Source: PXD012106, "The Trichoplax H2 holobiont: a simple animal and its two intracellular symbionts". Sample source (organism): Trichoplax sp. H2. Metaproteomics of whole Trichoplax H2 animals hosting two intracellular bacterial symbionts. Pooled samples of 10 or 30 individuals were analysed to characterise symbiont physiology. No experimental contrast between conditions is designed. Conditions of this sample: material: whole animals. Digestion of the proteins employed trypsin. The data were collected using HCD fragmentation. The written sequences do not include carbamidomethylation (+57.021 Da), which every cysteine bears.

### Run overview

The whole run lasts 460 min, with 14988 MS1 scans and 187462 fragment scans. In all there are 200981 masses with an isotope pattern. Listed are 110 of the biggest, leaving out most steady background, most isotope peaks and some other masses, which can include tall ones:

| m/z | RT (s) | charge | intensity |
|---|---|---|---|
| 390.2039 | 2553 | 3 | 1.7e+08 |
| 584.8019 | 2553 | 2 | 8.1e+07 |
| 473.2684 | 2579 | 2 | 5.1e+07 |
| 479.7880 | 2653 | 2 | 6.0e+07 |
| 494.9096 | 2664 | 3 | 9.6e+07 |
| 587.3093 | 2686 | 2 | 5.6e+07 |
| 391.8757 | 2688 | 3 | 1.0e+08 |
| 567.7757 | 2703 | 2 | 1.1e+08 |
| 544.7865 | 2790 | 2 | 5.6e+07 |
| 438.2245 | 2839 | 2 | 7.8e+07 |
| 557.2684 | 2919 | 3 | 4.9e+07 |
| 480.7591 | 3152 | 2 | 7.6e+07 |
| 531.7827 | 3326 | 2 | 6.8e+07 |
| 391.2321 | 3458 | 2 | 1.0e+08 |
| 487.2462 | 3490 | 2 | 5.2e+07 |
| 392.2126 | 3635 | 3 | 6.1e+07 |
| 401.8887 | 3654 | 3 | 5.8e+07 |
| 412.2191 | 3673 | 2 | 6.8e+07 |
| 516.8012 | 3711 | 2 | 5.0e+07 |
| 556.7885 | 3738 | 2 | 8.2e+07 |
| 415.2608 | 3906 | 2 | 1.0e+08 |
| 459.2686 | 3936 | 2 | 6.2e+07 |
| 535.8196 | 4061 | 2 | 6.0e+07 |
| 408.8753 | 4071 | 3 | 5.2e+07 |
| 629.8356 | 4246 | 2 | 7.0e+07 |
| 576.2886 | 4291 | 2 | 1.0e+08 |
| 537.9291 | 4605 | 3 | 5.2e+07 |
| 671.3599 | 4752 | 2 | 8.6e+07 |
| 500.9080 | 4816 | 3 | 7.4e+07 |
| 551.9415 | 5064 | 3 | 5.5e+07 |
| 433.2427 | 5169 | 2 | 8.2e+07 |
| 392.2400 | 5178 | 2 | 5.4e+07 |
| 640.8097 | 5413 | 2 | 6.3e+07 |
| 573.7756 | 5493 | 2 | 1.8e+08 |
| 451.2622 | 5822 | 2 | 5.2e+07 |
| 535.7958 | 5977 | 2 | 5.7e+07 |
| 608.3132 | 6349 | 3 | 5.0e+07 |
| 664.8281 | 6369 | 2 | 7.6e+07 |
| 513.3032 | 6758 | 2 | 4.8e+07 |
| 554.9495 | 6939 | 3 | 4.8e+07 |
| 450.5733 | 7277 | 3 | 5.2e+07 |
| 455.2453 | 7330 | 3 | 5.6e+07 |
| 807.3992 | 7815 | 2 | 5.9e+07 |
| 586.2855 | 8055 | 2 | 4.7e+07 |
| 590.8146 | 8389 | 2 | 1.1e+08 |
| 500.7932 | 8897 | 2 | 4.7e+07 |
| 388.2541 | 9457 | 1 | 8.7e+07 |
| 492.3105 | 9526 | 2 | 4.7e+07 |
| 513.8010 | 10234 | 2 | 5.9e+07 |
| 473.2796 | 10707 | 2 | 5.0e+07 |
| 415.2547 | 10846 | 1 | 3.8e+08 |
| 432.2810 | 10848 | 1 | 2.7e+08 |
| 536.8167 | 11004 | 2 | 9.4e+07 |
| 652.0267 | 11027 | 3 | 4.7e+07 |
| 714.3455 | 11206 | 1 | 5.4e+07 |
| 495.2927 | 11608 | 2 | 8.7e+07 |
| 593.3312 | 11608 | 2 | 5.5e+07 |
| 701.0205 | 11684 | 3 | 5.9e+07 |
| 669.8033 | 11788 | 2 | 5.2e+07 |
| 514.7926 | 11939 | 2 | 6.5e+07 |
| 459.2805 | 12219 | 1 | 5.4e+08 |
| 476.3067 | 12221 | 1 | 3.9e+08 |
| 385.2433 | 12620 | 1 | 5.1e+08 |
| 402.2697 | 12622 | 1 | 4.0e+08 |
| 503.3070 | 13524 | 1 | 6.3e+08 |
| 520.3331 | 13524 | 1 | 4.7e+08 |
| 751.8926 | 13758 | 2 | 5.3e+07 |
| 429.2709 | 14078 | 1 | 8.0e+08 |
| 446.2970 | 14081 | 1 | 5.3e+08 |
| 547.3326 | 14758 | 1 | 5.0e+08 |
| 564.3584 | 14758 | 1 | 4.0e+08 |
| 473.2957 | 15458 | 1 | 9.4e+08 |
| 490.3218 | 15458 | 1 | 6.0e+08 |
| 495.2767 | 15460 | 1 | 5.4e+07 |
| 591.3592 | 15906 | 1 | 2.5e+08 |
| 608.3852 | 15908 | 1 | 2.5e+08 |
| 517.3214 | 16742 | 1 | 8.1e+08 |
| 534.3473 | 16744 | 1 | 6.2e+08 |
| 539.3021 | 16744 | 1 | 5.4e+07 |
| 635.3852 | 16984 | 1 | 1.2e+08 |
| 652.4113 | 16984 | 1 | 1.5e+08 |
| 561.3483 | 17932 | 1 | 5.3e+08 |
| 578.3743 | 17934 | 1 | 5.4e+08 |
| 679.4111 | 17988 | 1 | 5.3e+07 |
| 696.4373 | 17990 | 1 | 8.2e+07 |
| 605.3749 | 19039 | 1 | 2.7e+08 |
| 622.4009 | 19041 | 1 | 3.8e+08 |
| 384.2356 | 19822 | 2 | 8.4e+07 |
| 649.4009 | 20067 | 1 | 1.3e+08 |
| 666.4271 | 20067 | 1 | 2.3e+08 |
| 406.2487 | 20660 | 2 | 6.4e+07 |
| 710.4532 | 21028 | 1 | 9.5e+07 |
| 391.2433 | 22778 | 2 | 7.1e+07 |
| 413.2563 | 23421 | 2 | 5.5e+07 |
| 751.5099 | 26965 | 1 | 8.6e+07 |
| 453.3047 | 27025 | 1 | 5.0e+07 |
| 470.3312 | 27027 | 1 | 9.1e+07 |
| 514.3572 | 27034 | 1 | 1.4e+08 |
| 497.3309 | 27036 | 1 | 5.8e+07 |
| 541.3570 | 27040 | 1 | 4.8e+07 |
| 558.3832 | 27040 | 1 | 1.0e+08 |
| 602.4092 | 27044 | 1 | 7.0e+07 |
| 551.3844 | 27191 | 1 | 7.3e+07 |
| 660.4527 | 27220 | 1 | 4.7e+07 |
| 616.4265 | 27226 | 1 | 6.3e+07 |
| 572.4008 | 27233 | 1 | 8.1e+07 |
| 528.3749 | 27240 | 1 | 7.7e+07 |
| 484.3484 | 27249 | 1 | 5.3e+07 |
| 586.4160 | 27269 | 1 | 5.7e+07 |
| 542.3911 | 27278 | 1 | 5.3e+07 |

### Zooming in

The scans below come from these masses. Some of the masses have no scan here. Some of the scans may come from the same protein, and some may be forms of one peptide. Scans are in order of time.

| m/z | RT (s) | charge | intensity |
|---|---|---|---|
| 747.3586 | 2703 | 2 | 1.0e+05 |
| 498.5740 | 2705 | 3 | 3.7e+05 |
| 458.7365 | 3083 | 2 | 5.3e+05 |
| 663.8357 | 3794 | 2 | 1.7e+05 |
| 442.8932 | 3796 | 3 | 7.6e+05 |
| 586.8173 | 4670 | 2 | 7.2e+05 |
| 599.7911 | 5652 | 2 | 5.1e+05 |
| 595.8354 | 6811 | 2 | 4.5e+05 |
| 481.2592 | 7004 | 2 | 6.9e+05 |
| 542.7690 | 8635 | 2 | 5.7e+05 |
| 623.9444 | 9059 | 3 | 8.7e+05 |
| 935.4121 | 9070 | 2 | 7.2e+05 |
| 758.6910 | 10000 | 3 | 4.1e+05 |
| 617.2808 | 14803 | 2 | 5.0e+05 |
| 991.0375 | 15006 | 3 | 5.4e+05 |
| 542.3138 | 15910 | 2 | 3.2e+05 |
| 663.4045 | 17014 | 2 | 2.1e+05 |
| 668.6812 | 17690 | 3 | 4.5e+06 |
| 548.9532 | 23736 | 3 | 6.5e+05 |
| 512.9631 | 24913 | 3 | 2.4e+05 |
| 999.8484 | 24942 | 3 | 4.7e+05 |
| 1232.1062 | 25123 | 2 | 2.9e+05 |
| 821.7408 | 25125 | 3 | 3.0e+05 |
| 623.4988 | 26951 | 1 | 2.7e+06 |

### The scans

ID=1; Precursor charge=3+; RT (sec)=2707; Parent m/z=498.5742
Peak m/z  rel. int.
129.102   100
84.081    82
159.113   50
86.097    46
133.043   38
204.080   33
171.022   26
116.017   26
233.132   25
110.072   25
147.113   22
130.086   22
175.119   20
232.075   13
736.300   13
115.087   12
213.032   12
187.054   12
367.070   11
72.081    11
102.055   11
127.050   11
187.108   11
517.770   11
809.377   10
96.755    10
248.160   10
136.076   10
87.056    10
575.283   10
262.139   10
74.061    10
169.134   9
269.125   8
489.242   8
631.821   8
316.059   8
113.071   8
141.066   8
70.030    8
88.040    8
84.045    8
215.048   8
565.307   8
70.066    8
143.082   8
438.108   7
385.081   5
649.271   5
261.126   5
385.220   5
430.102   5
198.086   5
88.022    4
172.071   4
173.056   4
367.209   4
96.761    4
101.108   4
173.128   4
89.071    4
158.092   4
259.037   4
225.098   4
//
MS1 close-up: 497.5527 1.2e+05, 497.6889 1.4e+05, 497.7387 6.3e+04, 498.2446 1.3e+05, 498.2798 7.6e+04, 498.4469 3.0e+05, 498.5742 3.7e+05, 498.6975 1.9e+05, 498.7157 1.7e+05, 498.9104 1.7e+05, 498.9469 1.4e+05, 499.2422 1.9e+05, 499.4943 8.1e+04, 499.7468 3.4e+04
Best candidate: CALDCQDKIKDK [90%]
From: Protein FAM136A (TRIADDRAFT_58554, B3S309, Trichoplax adhaerens)
Explained peaks:
- y1, 147.113
- y1++, 74.061
- y2, 262.139
- y8++, 517.770
- y9++, 575.283
- y10++, 631.821
- b2, 232.075
- y1-H2O, 129.102
- y1-NH3, 130.086
- y3-NH3++, 187.108
- a1, 133.043
- a2, 204.080
- imm Q-NH3, 84.045
- imm K-NH3, 84.081
- imm L/I, 86.097
- imm D, 88.040
- imm K, 101.108

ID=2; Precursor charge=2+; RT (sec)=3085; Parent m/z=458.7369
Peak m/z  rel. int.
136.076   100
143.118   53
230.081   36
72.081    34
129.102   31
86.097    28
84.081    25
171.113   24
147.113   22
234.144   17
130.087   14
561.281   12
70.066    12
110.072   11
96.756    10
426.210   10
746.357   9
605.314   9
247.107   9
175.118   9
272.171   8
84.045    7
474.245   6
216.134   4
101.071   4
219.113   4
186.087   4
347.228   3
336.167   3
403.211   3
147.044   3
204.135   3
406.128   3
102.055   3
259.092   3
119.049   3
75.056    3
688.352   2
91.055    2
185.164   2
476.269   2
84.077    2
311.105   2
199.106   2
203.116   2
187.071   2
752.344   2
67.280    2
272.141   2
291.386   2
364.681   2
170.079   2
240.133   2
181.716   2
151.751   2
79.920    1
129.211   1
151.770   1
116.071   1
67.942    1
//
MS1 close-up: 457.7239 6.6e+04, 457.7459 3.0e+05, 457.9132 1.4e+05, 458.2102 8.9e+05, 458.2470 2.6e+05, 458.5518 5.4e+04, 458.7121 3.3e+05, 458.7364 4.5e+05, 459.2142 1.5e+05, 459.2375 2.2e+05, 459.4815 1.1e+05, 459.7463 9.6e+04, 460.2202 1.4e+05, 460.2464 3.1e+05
Best candidate: AVGQSAMPR [99%]
From: Uncharacterized protein (TRIADDRAFT_54404, B3RRX9, Trichoplax adhaerens)
Explained peaks:
- y1, 175.118
- y2, 272.171
- y3, 403.211
- y4, 474.245
- y5, 561.281
- y7, 746.357
- b2, 171.113
- y5-H2O++, 272.141
- y6-H2O++, 336.167
- y7-H2O++, 364.681
- a2, 143.118
- imm P, 70.066
- imm V, 72.081
- imm Q-NH3, 84.045
- imm Q, 101.071
Probably co-isolated: YM[+15.9949]EEISK (2+, m/z 458.21): y1 147.113, y2 234.144, b2 311.105, y3 347.228, y4 476.269, y5 605.314, y6 752.344

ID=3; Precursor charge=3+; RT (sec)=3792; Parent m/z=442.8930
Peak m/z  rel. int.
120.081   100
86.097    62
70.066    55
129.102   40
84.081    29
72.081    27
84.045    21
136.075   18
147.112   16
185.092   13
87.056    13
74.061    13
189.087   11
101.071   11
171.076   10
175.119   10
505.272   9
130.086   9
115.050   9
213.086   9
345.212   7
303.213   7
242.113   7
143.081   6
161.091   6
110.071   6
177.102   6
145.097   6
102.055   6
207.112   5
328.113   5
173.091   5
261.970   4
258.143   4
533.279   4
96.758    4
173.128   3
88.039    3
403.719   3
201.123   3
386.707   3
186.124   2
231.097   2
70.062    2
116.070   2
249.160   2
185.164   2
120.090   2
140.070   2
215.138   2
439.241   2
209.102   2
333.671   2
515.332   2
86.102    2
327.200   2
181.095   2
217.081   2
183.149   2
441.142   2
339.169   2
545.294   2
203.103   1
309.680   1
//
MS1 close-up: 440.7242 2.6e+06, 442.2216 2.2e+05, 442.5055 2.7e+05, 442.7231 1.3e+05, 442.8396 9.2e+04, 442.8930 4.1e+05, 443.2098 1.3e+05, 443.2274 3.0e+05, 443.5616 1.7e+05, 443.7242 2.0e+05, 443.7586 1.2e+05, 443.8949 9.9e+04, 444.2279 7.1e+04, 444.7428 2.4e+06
Best candidate: GGFSTATSISDRK [99%]
From: Uncharacterized protein (TRIADDRAFT_54404, B3RRX9, Trichoplax adhaerens)
Explained peaks:
- y1, 147.112
- y1++, 74.061
- y2, 303.213
- y4, 505.272
- y5++, 309.680
- y7++, 403.719
- y8++, 439.241
- y10++, 533.279
- b2, 115.050
- y1-H2O, 129.102
- y1-NH3, 130.086
- a2, 87.056
- imm K-NH3, 84.081
- imm L/I, 86.097
- imm D, 88.039
- imm F, 120.081

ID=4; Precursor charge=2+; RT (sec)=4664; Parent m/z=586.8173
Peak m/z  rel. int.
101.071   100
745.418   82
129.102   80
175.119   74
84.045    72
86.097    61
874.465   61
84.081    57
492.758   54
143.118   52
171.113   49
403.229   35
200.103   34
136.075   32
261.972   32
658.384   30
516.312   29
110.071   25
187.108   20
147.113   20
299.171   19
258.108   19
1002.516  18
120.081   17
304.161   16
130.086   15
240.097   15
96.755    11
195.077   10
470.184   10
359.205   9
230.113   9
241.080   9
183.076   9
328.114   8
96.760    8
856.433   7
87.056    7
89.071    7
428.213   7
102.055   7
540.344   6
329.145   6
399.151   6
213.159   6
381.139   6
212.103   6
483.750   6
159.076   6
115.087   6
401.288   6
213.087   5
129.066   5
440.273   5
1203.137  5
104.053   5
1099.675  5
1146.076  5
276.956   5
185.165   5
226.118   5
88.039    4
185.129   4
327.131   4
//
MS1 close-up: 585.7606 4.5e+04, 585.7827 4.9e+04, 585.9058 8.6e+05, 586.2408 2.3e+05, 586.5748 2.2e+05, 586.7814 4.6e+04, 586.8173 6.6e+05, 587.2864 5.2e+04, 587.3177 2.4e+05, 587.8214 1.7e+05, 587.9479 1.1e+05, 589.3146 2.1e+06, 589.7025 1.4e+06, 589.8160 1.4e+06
Best candidate: VAQESAALVER [99%]
From: Mirror-image polydactyly gene 1 protein (TRIADDRAFT_64392, B3SCC3, Trichoplax adhaerens)
Explained peaks:
- y1, 175.119
- y2, 304.161
- y3, 403.229
- y4, 516.312
- y6, 658.384
- y7, 745.418
- y8, 874.465
- y9, 1002.516
- b2, 171.113
- b3, 299.171
- b4, 428.213
- y9-H2O++, 492.758
- a2, 143.118
- int(SA), 159.076
- int(AL), 185.129
- int(LV-CO), 185.165
- int(AQ), 200.103
- int(SAA-H2O), 212.103
- int(LV), 213.159
- int(SAA), 230.113
- int(QE-H2O), 240.097
- int(QE), 258.108
- int(AQE), 329.145
- imm E-H2O, 84.045
- imm L/I, 86.097
- imm Q, 101.071
- imm E, 102.055

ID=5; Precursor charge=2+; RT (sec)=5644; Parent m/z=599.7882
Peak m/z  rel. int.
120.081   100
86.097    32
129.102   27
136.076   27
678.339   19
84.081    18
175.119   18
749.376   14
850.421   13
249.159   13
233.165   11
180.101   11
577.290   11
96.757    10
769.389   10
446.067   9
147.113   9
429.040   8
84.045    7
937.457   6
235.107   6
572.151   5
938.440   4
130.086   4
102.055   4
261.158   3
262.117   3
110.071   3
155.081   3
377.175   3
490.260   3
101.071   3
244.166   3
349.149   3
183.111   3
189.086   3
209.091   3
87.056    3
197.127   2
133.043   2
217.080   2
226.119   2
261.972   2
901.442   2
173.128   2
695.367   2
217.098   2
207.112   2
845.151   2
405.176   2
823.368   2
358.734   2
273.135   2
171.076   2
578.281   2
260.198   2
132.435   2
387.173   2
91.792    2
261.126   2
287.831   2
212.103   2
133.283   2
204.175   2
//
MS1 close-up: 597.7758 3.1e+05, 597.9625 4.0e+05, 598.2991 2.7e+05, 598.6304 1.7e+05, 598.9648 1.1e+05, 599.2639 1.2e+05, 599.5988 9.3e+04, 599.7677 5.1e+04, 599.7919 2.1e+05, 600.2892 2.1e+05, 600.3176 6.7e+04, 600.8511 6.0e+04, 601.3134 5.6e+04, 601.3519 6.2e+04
Best candidate: GGFSTATSISDR [99%]
From: Uncharacterized protein (TRIADDRAFT_54404, B3RRX9, Trichoplax adhaerens)
Explained peaks:
- y1, 175.119
- y3, 377.175
- y4, 490.260
- y5, 577.290
- y6, 678.339
- y7, 749.376
- y8, 850.421
- y9, 937.457
- b3, 262.117
- b4, 349.149
- a2, 87.056
- int(ST-H2O), 171.076
- int(ST), 189.086
- int(FS-CO), 207.112
- int(FS-H2O), 217.098
- int(FS), 235.107
- imm L/I, 86.097
- imm F, 120.081

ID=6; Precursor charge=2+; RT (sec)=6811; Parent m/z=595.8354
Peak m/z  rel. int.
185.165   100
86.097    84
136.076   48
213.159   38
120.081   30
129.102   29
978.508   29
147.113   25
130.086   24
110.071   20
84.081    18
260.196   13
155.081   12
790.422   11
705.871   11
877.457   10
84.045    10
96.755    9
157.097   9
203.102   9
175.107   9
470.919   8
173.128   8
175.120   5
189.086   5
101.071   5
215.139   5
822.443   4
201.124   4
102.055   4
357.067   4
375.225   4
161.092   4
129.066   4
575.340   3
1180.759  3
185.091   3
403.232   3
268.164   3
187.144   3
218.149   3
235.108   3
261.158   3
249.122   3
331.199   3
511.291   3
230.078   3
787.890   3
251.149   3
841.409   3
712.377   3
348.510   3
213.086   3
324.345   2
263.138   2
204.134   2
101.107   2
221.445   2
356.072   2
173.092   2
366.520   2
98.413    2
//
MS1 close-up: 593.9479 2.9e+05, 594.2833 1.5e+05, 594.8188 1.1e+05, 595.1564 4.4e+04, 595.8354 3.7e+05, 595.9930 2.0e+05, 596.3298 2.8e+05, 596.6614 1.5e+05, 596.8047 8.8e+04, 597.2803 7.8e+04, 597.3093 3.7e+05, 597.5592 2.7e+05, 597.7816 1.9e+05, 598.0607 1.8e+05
Best candidate: LVTSSQSIDIK [99%]
From: Uncharacterized protein (TRIADDRAFT_54404, B3RRX9, Trichoplax adhaerens)
Explained peaks:
- y1, 147.113
- y2, 260.196
- y3, 375.225
- y5, 575.340
- y7, 790.422
- y8, 877.457
- y9, 978.508
- b2, 213.159
- y1-H2O, 129.102
- y1-NH3, 130.086
- a2, 185.165
- int(TS-CO), 161.092
- int(VT-CO), 173.128
- int(TS), 189.086
- int(VT), 201.124
- imm Q-NH3, 84.045
- imm K-NH3, 84.081
- imm L/I, 86.097
- imm Q, 101.071
- imm K, 101.107

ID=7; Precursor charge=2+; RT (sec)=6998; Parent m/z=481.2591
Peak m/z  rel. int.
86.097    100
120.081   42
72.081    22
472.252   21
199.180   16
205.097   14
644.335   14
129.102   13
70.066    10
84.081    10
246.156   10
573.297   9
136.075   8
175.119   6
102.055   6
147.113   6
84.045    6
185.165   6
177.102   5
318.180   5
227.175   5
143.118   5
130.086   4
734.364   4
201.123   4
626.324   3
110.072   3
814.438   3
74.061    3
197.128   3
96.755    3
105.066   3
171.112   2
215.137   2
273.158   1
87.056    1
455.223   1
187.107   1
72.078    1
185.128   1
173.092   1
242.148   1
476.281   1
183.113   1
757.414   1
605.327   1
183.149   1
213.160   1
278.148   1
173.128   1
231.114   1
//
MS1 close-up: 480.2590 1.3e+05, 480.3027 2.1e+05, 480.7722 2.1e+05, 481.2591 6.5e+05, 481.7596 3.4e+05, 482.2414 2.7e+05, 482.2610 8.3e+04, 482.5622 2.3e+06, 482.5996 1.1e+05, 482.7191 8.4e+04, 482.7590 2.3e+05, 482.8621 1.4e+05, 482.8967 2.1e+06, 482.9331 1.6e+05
Best candidate: FGLATPEAR [99%]
From: coproporphyrinogen oxidase (TRIADDRAFT_25736, B3RYM5, Trichoplax adhaerens)
Explained peaks:
- y1, 175.119
- y2, 246.156
- y4, 472.252
- y5, 573.297
- y6, 644.335
- y7, 757.414
- y8, 814.438
- b2, 205.097
- b3, 318.180
- y4-NH3, 455.223
- y5-H2O++, 278.148
- y6-H2O, 626.324
- a2, 177.102
- int(GL-CO), 143.118
- int(GL), 171.112
- int(AT), 173.092
- int(LA), 185.128
- int(GLA), 242.148
- imm P, 70.066
- imm T, 74.061
- imm E-H2O, 84.045
- imm L/I, 86.097
- imm E, 102.055
- imm F, 120.081

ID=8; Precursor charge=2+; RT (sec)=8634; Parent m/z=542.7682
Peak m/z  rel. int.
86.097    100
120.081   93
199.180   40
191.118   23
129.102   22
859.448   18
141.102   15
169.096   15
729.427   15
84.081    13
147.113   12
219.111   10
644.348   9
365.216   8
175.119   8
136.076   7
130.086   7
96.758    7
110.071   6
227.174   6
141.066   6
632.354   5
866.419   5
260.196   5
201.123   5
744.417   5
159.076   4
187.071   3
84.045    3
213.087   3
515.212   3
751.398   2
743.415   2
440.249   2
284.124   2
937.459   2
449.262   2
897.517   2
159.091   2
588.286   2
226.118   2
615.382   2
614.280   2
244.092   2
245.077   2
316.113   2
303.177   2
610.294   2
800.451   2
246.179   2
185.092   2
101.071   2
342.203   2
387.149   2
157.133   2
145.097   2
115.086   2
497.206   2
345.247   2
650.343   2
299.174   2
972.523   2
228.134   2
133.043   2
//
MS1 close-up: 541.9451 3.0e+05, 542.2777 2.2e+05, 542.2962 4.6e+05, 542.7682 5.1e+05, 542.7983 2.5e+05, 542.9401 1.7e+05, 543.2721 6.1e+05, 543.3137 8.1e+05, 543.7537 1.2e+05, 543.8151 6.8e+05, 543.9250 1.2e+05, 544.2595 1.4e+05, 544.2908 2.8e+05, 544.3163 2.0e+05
Best candidate: FADTFNEIK [99%]
From: Uncharacterized protein (TRIADDRAFT_54404, B3RRX9, Trichoplax adhaerens)
Explained peaks:
- y1, 147.113
- y2, 260.196
- y5, 650.343
- y6, 751.398
- y7, 866.419
- y8, 937.459
- b2, 219.111
- y1-H2O, 129.102
- y1-NH3, 130.086
- a2, 191.118
- int(AD-CO), 159.076
- int(AD), 187.071
- int(NE), 244.092
- imm E-H2O, 84.045
- imm K-NH3, 84.081
- imm L/I, 86.097
- imm F, 120.081
Probably co-isolated: LLDEAAQVVK (2+, m/z 543.31): b2 227.174, y2 246.179, b3 342.203, y3 345.247, y6 615.382, y7 744.417, y8 859.448

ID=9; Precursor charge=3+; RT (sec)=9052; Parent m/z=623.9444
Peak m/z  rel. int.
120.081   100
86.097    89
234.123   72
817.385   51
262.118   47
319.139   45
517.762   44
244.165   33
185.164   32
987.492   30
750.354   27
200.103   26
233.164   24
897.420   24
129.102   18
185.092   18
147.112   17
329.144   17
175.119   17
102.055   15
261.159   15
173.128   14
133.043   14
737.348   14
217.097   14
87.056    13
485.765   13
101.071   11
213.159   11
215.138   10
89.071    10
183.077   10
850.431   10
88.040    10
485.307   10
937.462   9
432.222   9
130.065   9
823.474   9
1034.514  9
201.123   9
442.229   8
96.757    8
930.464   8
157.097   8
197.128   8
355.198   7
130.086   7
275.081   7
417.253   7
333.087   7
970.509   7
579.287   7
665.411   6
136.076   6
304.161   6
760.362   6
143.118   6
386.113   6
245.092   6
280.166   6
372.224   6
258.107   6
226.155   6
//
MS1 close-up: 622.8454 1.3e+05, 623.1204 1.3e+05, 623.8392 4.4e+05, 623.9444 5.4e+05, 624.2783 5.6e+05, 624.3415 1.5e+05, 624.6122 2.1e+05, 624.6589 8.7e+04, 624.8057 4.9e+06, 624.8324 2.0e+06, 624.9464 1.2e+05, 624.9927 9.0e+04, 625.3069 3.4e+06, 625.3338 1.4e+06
Best candidate: AQEICNQEFGNFQER [99%]
From: Protein FAM136A (TRIADDRAFT_58554, B3S309, Trichoplax adhaerens)
Explained peaks:
- y1, 175.119
- y2, 304.161
- y3, 432.222
- y4, 579.287
- y6, 750.354
- y7, 897.420
- b2, 200.103
- b3, 329.144
- b4, 442.229
- b2-NH3, 183.077
- imm L/I, 86.097
- imm N, 87.056
- imm Q, 101.071
- imm E, 102.055
- imm F, 120.081
- imm C(cam), 133.043
Probably co-isolated: NFGIGCDIQPK (2+, m/z 624.81): y1 147.112, y2 244.165, b2 262.118, b3 319.139, y3 372.224, y4 485.307, y6 760.362, y7 817.385, y8 930.464, y9 987.492

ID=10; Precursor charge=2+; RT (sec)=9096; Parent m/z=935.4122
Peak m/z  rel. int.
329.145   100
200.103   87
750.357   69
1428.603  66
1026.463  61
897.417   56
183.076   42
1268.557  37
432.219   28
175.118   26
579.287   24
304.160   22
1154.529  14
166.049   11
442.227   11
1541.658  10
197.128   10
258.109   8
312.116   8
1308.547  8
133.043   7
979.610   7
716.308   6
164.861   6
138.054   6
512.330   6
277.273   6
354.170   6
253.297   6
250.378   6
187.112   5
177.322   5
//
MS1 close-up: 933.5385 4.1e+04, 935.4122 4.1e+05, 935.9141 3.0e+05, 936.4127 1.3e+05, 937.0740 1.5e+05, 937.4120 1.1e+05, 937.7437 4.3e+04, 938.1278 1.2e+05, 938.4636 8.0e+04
Same neutral mass as scan 9, in a different charge state. The peaks in common include that scan's b3, b4, y1, y2, y3, y4, y6 and y7.
Best candidate: AQEICNQEFGNFQER [99%]
From: Protein FAM136A (TRIADDRAFT_58554, B3S309, Trichoplax adhaerens)
Explained peaks:
- y1, 175.118
- y2, 304.160
- y3, 432.219
- y4, 579.287
- y6, 750.357
- y7, 897.417
- y8, 1026.463
- y9, 1154.529
- y10, 1268.557
- y11, 1428.603
- y12, 1541.658
- b2, 200.103
- b3, 329.145
- b4, 442.227
- b6, 716.308
- b2-NH3, 183.076
- b3-NH3, 312.116
- int(QE), 258.109
- imm C(cam), 133.043

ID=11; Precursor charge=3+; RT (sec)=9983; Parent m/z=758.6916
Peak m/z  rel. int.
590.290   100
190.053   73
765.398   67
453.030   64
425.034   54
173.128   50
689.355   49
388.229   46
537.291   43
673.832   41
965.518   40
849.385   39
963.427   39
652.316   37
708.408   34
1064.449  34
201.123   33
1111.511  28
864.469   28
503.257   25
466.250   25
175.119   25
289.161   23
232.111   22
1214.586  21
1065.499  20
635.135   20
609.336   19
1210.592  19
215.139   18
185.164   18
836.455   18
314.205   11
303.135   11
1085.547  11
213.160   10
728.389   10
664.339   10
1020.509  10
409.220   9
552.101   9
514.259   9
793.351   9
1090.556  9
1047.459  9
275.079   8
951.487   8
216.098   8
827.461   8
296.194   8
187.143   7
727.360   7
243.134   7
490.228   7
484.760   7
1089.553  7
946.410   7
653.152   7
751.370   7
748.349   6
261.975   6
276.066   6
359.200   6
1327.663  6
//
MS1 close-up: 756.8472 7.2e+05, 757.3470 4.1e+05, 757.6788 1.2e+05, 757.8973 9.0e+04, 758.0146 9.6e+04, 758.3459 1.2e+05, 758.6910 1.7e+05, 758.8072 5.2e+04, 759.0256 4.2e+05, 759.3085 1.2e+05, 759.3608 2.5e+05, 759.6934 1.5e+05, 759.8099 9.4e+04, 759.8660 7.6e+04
Best candidate: SLTGHLVQDCVTNCVSDVNR [99%]
From: Protein FAM136A (TRIADDRAFT_58554, B3S309, Trichoplax adhaerens)
Explained peaks:
- y1, 175.119
- y2, 289.161
- y3, 388.229
- y4, 503.257
- y5, 590.290
- y6, 689.355
- y7, 849.385
- y8, 963.427
- b2, 201.123
- b6, 609.336
- b7, 708.408
- b8, 836.455
- b9, 951.487
- b10, 1111.511
- b11, 1210.592
- b14++, 793.351
- y8-NH3, 946.410
- y9-NH3, 1047.459
- a2, 173.128
- int(LV-CO), 185.164
- int(LT-CO), 187.143
- int(LV), 213.160
- int(LT), 215.139
- int(TN), 216.098
- int(NC), 275.079
- int(DC), 276.066
- int(LTGH), 409.220

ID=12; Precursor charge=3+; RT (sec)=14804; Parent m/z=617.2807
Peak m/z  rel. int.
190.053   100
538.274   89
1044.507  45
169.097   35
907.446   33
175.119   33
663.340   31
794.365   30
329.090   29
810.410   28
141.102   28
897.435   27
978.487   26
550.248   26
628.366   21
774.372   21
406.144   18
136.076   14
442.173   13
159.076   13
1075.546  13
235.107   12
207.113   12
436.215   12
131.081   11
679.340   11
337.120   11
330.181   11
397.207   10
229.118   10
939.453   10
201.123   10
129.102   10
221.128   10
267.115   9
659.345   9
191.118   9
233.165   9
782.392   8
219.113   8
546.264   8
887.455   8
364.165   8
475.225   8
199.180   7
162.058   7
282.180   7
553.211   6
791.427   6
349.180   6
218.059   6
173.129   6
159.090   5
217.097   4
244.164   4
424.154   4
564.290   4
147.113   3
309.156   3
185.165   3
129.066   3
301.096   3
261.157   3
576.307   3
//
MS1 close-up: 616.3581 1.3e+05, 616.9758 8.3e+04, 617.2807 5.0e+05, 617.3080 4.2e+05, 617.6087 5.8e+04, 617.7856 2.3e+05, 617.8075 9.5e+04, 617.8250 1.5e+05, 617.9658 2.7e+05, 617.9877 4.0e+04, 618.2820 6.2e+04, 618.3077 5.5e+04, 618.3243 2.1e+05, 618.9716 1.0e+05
Best candidate: none found
Seems to contain ions of: SAPALDELFDR (2+, m/z 617.31): b2 159.076, y1 175.119, y5 679.340, y6 794.365, y7 907.446, y8 978.487, y9 1075.546

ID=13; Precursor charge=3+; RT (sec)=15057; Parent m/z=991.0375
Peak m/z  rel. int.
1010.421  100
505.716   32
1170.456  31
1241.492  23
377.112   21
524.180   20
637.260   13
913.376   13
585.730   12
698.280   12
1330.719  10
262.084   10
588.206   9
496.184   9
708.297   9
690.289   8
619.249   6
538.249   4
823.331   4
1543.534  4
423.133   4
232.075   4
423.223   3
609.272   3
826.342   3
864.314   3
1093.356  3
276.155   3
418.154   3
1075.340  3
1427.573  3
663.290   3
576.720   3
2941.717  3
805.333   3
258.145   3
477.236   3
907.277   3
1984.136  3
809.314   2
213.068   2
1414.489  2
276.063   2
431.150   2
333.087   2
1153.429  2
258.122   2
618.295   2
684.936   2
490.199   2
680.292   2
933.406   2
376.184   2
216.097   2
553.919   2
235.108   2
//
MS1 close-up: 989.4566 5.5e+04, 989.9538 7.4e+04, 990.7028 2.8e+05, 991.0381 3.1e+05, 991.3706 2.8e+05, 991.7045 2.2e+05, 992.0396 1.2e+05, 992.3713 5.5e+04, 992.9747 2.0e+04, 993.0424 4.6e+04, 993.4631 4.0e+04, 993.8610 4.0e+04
Best candidate: no confident match

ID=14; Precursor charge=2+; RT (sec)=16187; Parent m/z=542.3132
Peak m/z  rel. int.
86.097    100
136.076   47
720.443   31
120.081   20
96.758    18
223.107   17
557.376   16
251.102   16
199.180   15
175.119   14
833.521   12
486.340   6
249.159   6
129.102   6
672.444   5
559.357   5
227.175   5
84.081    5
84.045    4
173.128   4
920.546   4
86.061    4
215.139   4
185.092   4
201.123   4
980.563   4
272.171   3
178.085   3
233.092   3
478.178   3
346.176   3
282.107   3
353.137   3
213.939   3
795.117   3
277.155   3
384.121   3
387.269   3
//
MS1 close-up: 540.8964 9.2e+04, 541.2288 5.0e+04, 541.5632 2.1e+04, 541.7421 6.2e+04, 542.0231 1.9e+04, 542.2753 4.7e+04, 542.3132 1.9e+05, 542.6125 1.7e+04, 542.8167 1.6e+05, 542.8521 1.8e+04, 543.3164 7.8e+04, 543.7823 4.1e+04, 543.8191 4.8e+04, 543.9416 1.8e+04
Best candidate: no confident match

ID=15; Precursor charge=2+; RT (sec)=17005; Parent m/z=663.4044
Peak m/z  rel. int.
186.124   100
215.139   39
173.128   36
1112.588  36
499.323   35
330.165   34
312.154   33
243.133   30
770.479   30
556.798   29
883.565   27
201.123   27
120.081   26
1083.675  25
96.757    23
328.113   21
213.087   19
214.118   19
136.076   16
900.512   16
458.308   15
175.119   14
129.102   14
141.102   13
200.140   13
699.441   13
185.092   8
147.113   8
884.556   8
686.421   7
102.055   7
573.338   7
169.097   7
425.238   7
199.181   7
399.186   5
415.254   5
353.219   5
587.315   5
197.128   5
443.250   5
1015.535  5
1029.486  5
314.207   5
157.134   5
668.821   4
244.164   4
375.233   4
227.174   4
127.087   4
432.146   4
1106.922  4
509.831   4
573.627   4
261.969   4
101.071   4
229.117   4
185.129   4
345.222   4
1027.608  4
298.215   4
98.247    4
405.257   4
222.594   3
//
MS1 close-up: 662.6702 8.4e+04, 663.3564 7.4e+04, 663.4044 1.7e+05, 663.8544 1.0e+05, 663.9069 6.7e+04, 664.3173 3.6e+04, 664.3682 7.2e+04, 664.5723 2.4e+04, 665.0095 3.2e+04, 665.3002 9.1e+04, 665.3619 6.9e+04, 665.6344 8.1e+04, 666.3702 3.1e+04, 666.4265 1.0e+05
Best candidate: IESILASLPLAAK [99%]
From: coproporphyrinogen oxidase (TRIADDRAFT_25736, B3RYM5, Trichoplax adhaerens)
Explained peaks:
- y1, 147.113
- y5, 499.323
- y7, 699.441
- y8, 770.479
- y9, 883.565
- y11, 1083.675
- b2, 243.133
- b3, 330.165
- b4, 443.250
- y1-H2O, 129.102
- y2-H2O, 200.140
- y2-NH3, 201.123
- b3-H2O, 312.154
- b4-H2O, 425.238
- a2, 215.139
- a4, 415.254
- int(SIL), 314.207
- int(PLAA), 353.219
- imm E, 102.055

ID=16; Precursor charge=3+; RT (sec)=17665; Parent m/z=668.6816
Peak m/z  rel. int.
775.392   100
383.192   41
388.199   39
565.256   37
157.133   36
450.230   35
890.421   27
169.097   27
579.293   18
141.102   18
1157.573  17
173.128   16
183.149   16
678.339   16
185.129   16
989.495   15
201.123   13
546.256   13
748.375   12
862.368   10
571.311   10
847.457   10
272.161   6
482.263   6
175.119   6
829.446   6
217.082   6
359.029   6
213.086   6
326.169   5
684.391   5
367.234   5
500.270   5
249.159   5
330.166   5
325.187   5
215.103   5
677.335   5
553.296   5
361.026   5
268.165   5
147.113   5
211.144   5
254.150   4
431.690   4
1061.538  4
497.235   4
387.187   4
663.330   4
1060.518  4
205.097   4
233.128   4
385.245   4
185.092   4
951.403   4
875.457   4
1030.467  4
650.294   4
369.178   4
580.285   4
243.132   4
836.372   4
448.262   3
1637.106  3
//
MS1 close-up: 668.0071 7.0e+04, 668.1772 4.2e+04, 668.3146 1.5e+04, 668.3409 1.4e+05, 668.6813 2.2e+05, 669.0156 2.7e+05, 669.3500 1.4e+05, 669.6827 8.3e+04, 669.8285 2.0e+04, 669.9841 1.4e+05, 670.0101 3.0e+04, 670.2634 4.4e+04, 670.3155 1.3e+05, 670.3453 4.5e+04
Best candidate: no reliable match

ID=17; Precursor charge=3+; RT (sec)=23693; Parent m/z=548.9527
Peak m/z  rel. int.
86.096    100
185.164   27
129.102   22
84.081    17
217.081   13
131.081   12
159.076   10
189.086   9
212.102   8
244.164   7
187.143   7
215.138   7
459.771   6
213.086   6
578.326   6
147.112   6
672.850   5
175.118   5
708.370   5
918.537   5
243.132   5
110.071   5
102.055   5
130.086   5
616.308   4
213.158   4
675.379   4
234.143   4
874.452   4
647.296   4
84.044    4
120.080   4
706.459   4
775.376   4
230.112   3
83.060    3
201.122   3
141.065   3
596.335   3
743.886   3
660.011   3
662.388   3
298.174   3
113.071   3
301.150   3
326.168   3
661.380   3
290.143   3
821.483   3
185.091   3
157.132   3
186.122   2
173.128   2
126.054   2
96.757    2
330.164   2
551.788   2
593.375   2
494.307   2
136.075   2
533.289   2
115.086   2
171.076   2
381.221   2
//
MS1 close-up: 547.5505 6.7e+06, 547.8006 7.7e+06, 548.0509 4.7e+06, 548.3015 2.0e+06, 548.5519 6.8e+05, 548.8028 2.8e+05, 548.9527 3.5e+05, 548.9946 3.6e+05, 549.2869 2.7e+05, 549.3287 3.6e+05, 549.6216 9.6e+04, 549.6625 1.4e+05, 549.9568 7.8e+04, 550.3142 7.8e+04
Best candidate: ASAALEEVVKEVEDR [99%]
From: Protein FAM136A (TRIADDRAFT_58554, B3S309, Trichoplax adhaerens)
Explained peaks:
- y1, 175.118
- y2, 290.143
- y5, 647.296
- y7, 874.452
- y9++, 551.788
- y10++, 616.308
- y11++, 672.850
- y12++, 708.370
- y13++, 743.886
- b2, 159.076
- b3, 230.112
- b4, 301.150
- b2-H2O, 141.065
- b3-H2O, 212.102
- a2, 131.081
- int(LE-CO), 215.138
- int(LE), 243.132
- imm E-H2O, 84.044
- imm K-NH3, 84.081
- imm L/I, 86.096
- imm E, 102.055
Probably co-isolated: QAVTITLPDLVLHPK (3+, m/z 548.99): y1 147.112, y2 244.164, y3 381.221, y4 494.307, y5 593.375, y6 706.459, y7 821.483, y8 918.537

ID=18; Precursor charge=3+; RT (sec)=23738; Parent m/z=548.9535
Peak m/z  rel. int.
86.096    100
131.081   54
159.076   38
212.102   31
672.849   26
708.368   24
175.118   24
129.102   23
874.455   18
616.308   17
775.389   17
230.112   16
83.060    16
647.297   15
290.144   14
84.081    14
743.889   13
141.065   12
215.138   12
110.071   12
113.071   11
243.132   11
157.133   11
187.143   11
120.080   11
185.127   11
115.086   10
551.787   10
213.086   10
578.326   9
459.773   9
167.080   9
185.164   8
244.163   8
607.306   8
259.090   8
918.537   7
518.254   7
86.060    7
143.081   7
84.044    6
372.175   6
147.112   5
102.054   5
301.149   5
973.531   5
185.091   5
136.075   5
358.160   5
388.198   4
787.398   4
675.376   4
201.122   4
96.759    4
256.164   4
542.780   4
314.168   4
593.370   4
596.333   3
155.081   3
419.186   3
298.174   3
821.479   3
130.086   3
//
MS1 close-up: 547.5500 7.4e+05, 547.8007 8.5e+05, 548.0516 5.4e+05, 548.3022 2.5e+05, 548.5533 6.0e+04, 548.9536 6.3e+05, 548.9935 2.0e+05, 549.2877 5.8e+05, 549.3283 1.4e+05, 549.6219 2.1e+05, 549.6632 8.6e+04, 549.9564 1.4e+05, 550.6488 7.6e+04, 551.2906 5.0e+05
The same precursor as scan 17. The peaks in common include scan 17's y2, y5, y7, y9++, y10++, y11++, y12++ and y13++.
Best candidate: ASAALEEVVKEVEDR [99%]
From: Protein FAM136A (TRIADDRAFT_58554, B3S309, Trichoplax adhaerens)
Explained peaks:
- y1, 175.118
- y2, 290.144
- y3, 419.186
- y4, 518.254
- y5, 647.297
- y6, 775.389
- y6++, 388.198
- y7, 874.455
- y8, 973.531
- y9++, 551.787
- y10++, 616.308
- y11++, 672.849
- y12++, 708.368
- y13++, 743.889
- y14++, 787.398
- b2, 159.076
- b3, 230.112
- b4, 301.149
- y9-H2O++, 542.780
- y10-H2O++, 607.306
- b2-H2O, 141.065
- b3-H2O, 212.102
- a2, 131.081
- int(AA-CO), 115.086
- int(AA), 143.081
- int(AL-CO), 157.133
- int(AL), 185.127
- int(LE-CO), 215.138
- int(LE), 243.132
- int(AAL), 256.164
- int(EE), 259.090
- int(ALE), 314.168
- int(EEV), 358.160
- int(LEE), 372.175
- imm E-H2O, 84.044
- imm K-NH3, 84.081
- imm L/I, 86.096
- imm E, 102.054

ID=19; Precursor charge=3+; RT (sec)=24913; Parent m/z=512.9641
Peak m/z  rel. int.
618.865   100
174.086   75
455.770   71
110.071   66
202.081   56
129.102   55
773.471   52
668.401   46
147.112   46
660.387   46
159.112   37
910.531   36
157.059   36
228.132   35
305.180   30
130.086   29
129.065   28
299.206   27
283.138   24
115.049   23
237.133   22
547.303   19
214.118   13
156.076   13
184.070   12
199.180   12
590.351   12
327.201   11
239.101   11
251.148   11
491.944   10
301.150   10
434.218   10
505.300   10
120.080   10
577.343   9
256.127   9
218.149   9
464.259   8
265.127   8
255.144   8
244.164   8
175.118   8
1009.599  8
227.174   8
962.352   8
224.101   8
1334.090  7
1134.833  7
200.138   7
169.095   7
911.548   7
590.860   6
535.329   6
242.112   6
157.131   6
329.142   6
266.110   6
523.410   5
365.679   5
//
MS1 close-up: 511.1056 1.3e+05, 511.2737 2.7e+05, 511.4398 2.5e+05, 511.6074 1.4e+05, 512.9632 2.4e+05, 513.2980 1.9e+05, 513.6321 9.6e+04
Best candidate: NSVGGLVHLLLESAK [99%]
From: COMM domain-containing protein (TRIADDRAFT_52168, B3RLY5, Trichoplax adhaerens)
Explained peaks:
- y1, 147.112
- y2, 218.149
- y3, 305.180
- y4, 434.218
- y5, 547.303
- y6, 660.387
- y7, 773.471
- y8, 910.531
- y8++, 455.770
- y9, 1009.599
- y9++, 505.300
- y11++, 590.351
- y12++, 618.865
- y13++, 668.401
- b2, 202.081
- b3, 301.150
- y1-H2O, 129.102
- y1-NH3, 130.086
- y2-H2O, 200.138
- b2-H2O, 184.070
- b3-H2O, 283.138
- a2, 174.086
- int(GG), 115.049
- int(LL-CO), 199.180
- int(VGG), 214.118
- int(LL), 227.174
- int(GGL), 228.132
- int(VH), 237.133
- int(HL), 251.148
- int(VGGL), 327.201
- imm H, 110.071

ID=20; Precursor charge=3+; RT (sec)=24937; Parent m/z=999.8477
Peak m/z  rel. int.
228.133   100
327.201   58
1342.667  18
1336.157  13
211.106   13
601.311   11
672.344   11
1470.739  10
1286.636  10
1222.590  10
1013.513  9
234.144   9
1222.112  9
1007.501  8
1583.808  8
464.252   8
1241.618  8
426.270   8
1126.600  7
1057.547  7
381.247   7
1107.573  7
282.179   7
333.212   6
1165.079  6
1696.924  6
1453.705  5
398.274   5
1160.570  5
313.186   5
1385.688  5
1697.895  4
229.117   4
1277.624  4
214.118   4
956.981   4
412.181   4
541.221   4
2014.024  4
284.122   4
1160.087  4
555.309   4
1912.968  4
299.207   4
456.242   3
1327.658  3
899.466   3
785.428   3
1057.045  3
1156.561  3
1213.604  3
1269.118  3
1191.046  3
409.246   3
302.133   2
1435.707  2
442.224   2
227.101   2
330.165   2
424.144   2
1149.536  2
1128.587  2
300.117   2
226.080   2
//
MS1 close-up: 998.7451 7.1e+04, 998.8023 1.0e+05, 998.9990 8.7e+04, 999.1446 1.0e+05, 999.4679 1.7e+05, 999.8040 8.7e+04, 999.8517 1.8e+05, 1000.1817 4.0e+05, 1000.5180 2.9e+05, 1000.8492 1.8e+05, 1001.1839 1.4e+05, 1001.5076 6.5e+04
Best candidate: LNVVENDTVTSELLQTDINNLAHMVSK [99%]
From: COMM domain-containing protein (TRIADDRAFT_52168, B3RLY5, Trichoplax adhaerens)
Explained peaks:
- y2, 234.144
- y3, 333.212
- y4, 464.252
- y5, 601.311
- y6, 672.344
- y7, 785.428
- y8, 899.466
- y9, 1013.513
- y10, 1126.600
- y11, 1241.618
- y12, 1342.667
- y13, 1470.739
- y14, 1583.808
- y17, 1912.968
- y17++, 956.981
- y18, 2014.024
- y18++, 1007.501
- y19++, 1057.045
- y20++, 1107.573
- y21++, 1165.079
- y22++, 1222.112
- y23++, 1286.636
- y24++, 1336.157
- y25++, 1385.688
- b2, 228.133
- b3, 327.201
- b4, 426.270
- b5, 555.309
- y13-NH3, 1453.705
- y21-NH3++, 1156.561
- y22-NH3++, 1213.604
- y23-H2O++, 1277.624
- y24-NH3++, 1327.658
- b2-NH3, 211.106
- b4-NH3, 409.246
- a3, 299.207
- a4, 398.274
- int(NV), 214.118
- int(VE), 229.117
- int(NVV), 313.186
- int(SEL), 330.165
- int(NVVE), 442.224
- y19++ M+1, 1057.547

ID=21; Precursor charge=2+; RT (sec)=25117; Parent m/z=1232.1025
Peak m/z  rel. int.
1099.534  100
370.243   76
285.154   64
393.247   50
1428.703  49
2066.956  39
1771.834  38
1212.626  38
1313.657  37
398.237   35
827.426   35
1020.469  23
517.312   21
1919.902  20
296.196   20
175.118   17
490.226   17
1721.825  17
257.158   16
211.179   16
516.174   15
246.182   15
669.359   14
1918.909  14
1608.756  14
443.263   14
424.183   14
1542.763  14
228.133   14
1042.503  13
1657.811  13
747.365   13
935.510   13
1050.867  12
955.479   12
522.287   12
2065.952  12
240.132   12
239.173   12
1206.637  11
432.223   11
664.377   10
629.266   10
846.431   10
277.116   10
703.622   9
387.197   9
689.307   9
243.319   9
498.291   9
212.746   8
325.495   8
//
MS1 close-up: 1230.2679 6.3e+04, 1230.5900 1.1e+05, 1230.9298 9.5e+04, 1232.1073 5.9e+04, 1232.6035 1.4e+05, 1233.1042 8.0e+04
Best candidate: GIGGIFFDDLDTLGSQGTFEFVK [99%]
From: coproporphyrinogen oxidase (TRIADDRAFT_25736, B3RYM5, Trichoplax adhaerens)
Explained peaks:
- y2, 246.182
- y3, 393.247
- y4, 522.287
- y5, 669.359
- y7, 827.426
- y8, 955.479
- y9, 1042.503
- y10, 1099.534
- y11, 1212.626
- y12, 1313.657
- y13, 1428.703
- y16, 1771.834
- y17, 1918.909
- y18, 2065.952
- b3, 228.133
- b4, 285.154
- b5, 398.237
- a4, 257.158
- a5, 370.243
- int(FE), 277.116
- int(FEF), 424.183
- y17 M+1, 1919.902

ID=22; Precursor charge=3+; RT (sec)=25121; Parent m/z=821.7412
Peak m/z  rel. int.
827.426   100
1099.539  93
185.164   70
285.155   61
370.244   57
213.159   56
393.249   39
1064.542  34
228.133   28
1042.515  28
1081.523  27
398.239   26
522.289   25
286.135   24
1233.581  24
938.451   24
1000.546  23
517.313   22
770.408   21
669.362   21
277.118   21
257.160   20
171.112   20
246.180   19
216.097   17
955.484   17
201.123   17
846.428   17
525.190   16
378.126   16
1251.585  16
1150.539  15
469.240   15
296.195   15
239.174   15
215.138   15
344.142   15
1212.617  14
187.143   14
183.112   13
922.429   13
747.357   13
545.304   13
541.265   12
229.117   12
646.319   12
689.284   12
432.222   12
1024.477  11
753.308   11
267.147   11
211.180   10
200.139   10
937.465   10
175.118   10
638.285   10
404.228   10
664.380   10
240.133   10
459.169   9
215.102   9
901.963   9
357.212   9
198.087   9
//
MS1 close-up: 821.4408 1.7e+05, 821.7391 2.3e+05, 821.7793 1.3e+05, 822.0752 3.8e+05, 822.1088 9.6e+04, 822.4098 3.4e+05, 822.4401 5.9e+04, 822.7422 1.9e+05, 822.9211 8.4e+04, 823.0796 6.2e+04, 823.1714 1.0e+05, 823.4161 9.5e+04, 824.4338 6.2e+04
Same neutral mass as scan 21, in a different charge state and at about the same time. Shared peaks include scan 21's y3, y4, y5, y7, y8, y9, y10 and y11.
Best candidate: GIGGIFFDDLDTLGSQGTFEFVK [99%]
From: coproporphyrinogen oxidase (TRIADDRAFT_25736, B3RYM5, Trichoplax adhaerens)
Explained peaks:
- y2, 246.180
- y3, 393.249
- y4, 522.289
- y5, 669.362
- y6, 770.408
- y7, 827.426
- y8, 955.484
- y9, 1042.515
- y10, 1099.539
- y11, 1212.617
- b2, 171.112
- b3, 228.133
- b4, 285.155
- b5, 398.239
- b6, 545.304
- b9, 922.429
- b11, 1150.539
- b12, 1251.585
- y8-NH3, 938.451
- y8-H2O++, 469.240
- y10-H2O, 1081.523
- y10-H2O++, 541.265
- y18-H2O++, 1024.477
- b4-H2O, 267.147
- b12-H2O, 1233.581
- a3, 200.139
- a4, 257.160
- a5, 370.244
- a6, 517.313
- int(TL-CO), 187.143
- int(SQ-H2O), 198.087
- int(DL-CO), 201.123
- int(TL), 215.138
- int(SQ), 216.097
- int(DL), 229.117
- int(FE), 277.118
- int(DDL), 344.142
- int(FDD), 378.126
- int(DDLD), 459.169

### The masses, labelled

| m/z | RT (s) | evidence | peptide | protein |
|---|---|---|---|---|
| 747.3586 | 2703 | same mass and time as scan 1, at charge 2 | CALDCQDKIKDK | Protein FAM136A (B3S309) |
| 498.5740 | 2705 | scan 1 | CALDCQDKIKDK | Protein FAM136A (B3S309) |
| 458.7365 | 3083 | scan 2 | AVGQSAMPR | Uncharacterized protein (B3RRX9) |
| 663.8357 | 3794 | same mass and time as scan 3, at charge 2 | GGFSTATSISDRK | Uncharacterized protein (B3RRX9) |
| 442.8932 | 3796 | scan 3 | GGFSTATSISDRK | Uncharacterized protein (B3RRX9) |
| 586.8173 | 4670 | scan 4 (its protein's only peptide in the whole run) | VAQESAALVER | Mirror-image polydactyly gene 1 protein (B3SCC3) (rests on one peptide) |
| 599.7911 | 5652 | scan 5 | GGFSTATSISDR | Uncharacterized protein (B3RRX9) |
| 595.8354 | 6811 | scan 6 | LVTSSQSIDIK | Uncharacterized protein (B3RRX9) |
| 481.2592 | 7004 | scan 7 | FGLATPEAR | coproporphyrinogen oxidase (B3RYM5) |
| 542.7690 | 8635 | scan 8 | FADTFNEIK | Uncharacterized protein (B3RRX9) |
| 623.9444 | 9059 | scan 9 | AQEICNQEFGNFQER | Protein FAM136A (B3S309) |
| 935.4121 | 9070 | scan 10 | AQEICNQEFGNFQER | Protein FAM136A (B3S309) |
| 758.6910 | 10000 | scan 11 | SLTGHLVQDCVTNCVSDVNR | Protein FAM136A (B3S309) |
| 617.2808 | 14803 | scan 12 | not assigned | - |
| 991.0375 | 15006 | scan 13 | not assigned | - |
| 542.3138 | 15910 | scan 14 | not assigned | - |
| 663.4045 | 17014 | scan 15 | IESILASLPLAAK | coproporphyrinogen oxidase (B3RYM5) |
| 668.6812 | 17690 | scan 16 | not assigned | - |
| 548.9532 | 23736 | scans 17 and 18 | ASAALEEVVKEVEDR | Protein FAM136A (B3S309) |
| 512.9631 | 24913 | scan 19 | NSVGGLVHLLLESAK | COMM domain-containing protein (B3RLY5) |
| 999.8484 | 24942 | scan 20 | LNVVENDTVTSELLQTDINNLAHMVSK | COMM domain-containing protein (B3RLY5) |
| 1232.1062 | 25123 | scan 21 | GIGGIFFDDLDTLGSQGTFEFVK | coproporphyrinogen oxidase (B3RYM5) |
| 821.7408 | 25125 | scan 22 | GIGGIFFDDLDTLGSQGTFEFVK | coproporphyrinogen oxidase (B3RYM5) |
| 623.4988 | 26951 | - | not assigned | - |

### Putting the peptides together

- Scans 1, 9, 10, 11, 17 and 18: 4 peptides of Protein FAM136A (TRIADDRAFT_58554, B3S309, Trichoplax adhaerens). These scans cover residues 80-94, 115-149 and 153-164 of its 213 residues.
- Scans 2, 3, 5, 6 and 8: 5 peptides of Uncharacterized protein (TRIADDRAFT_54404, B3RRX9, Trichoplax adhaerens). These scans cover residues 75-87, 173-183, 198-206 and 458-466 of its 631 residues.
- Scans 7, 15, 21 and 22: 3 peptides of coproporphyrinogen oxidase (TRIADDRAFT_25736, B3RYM5, Trichoplax adhaerens). These scans cover residues 238-260 and 310-331 of its 362 residues.
- Scans 19 and 20: 2 peptides of COMM domain-containing protein (TRIADDRAFT_52168, B3RLY5, Trichoplax adhaerens). These scans cover residues 34-48 and 126-152 of its 172 residues.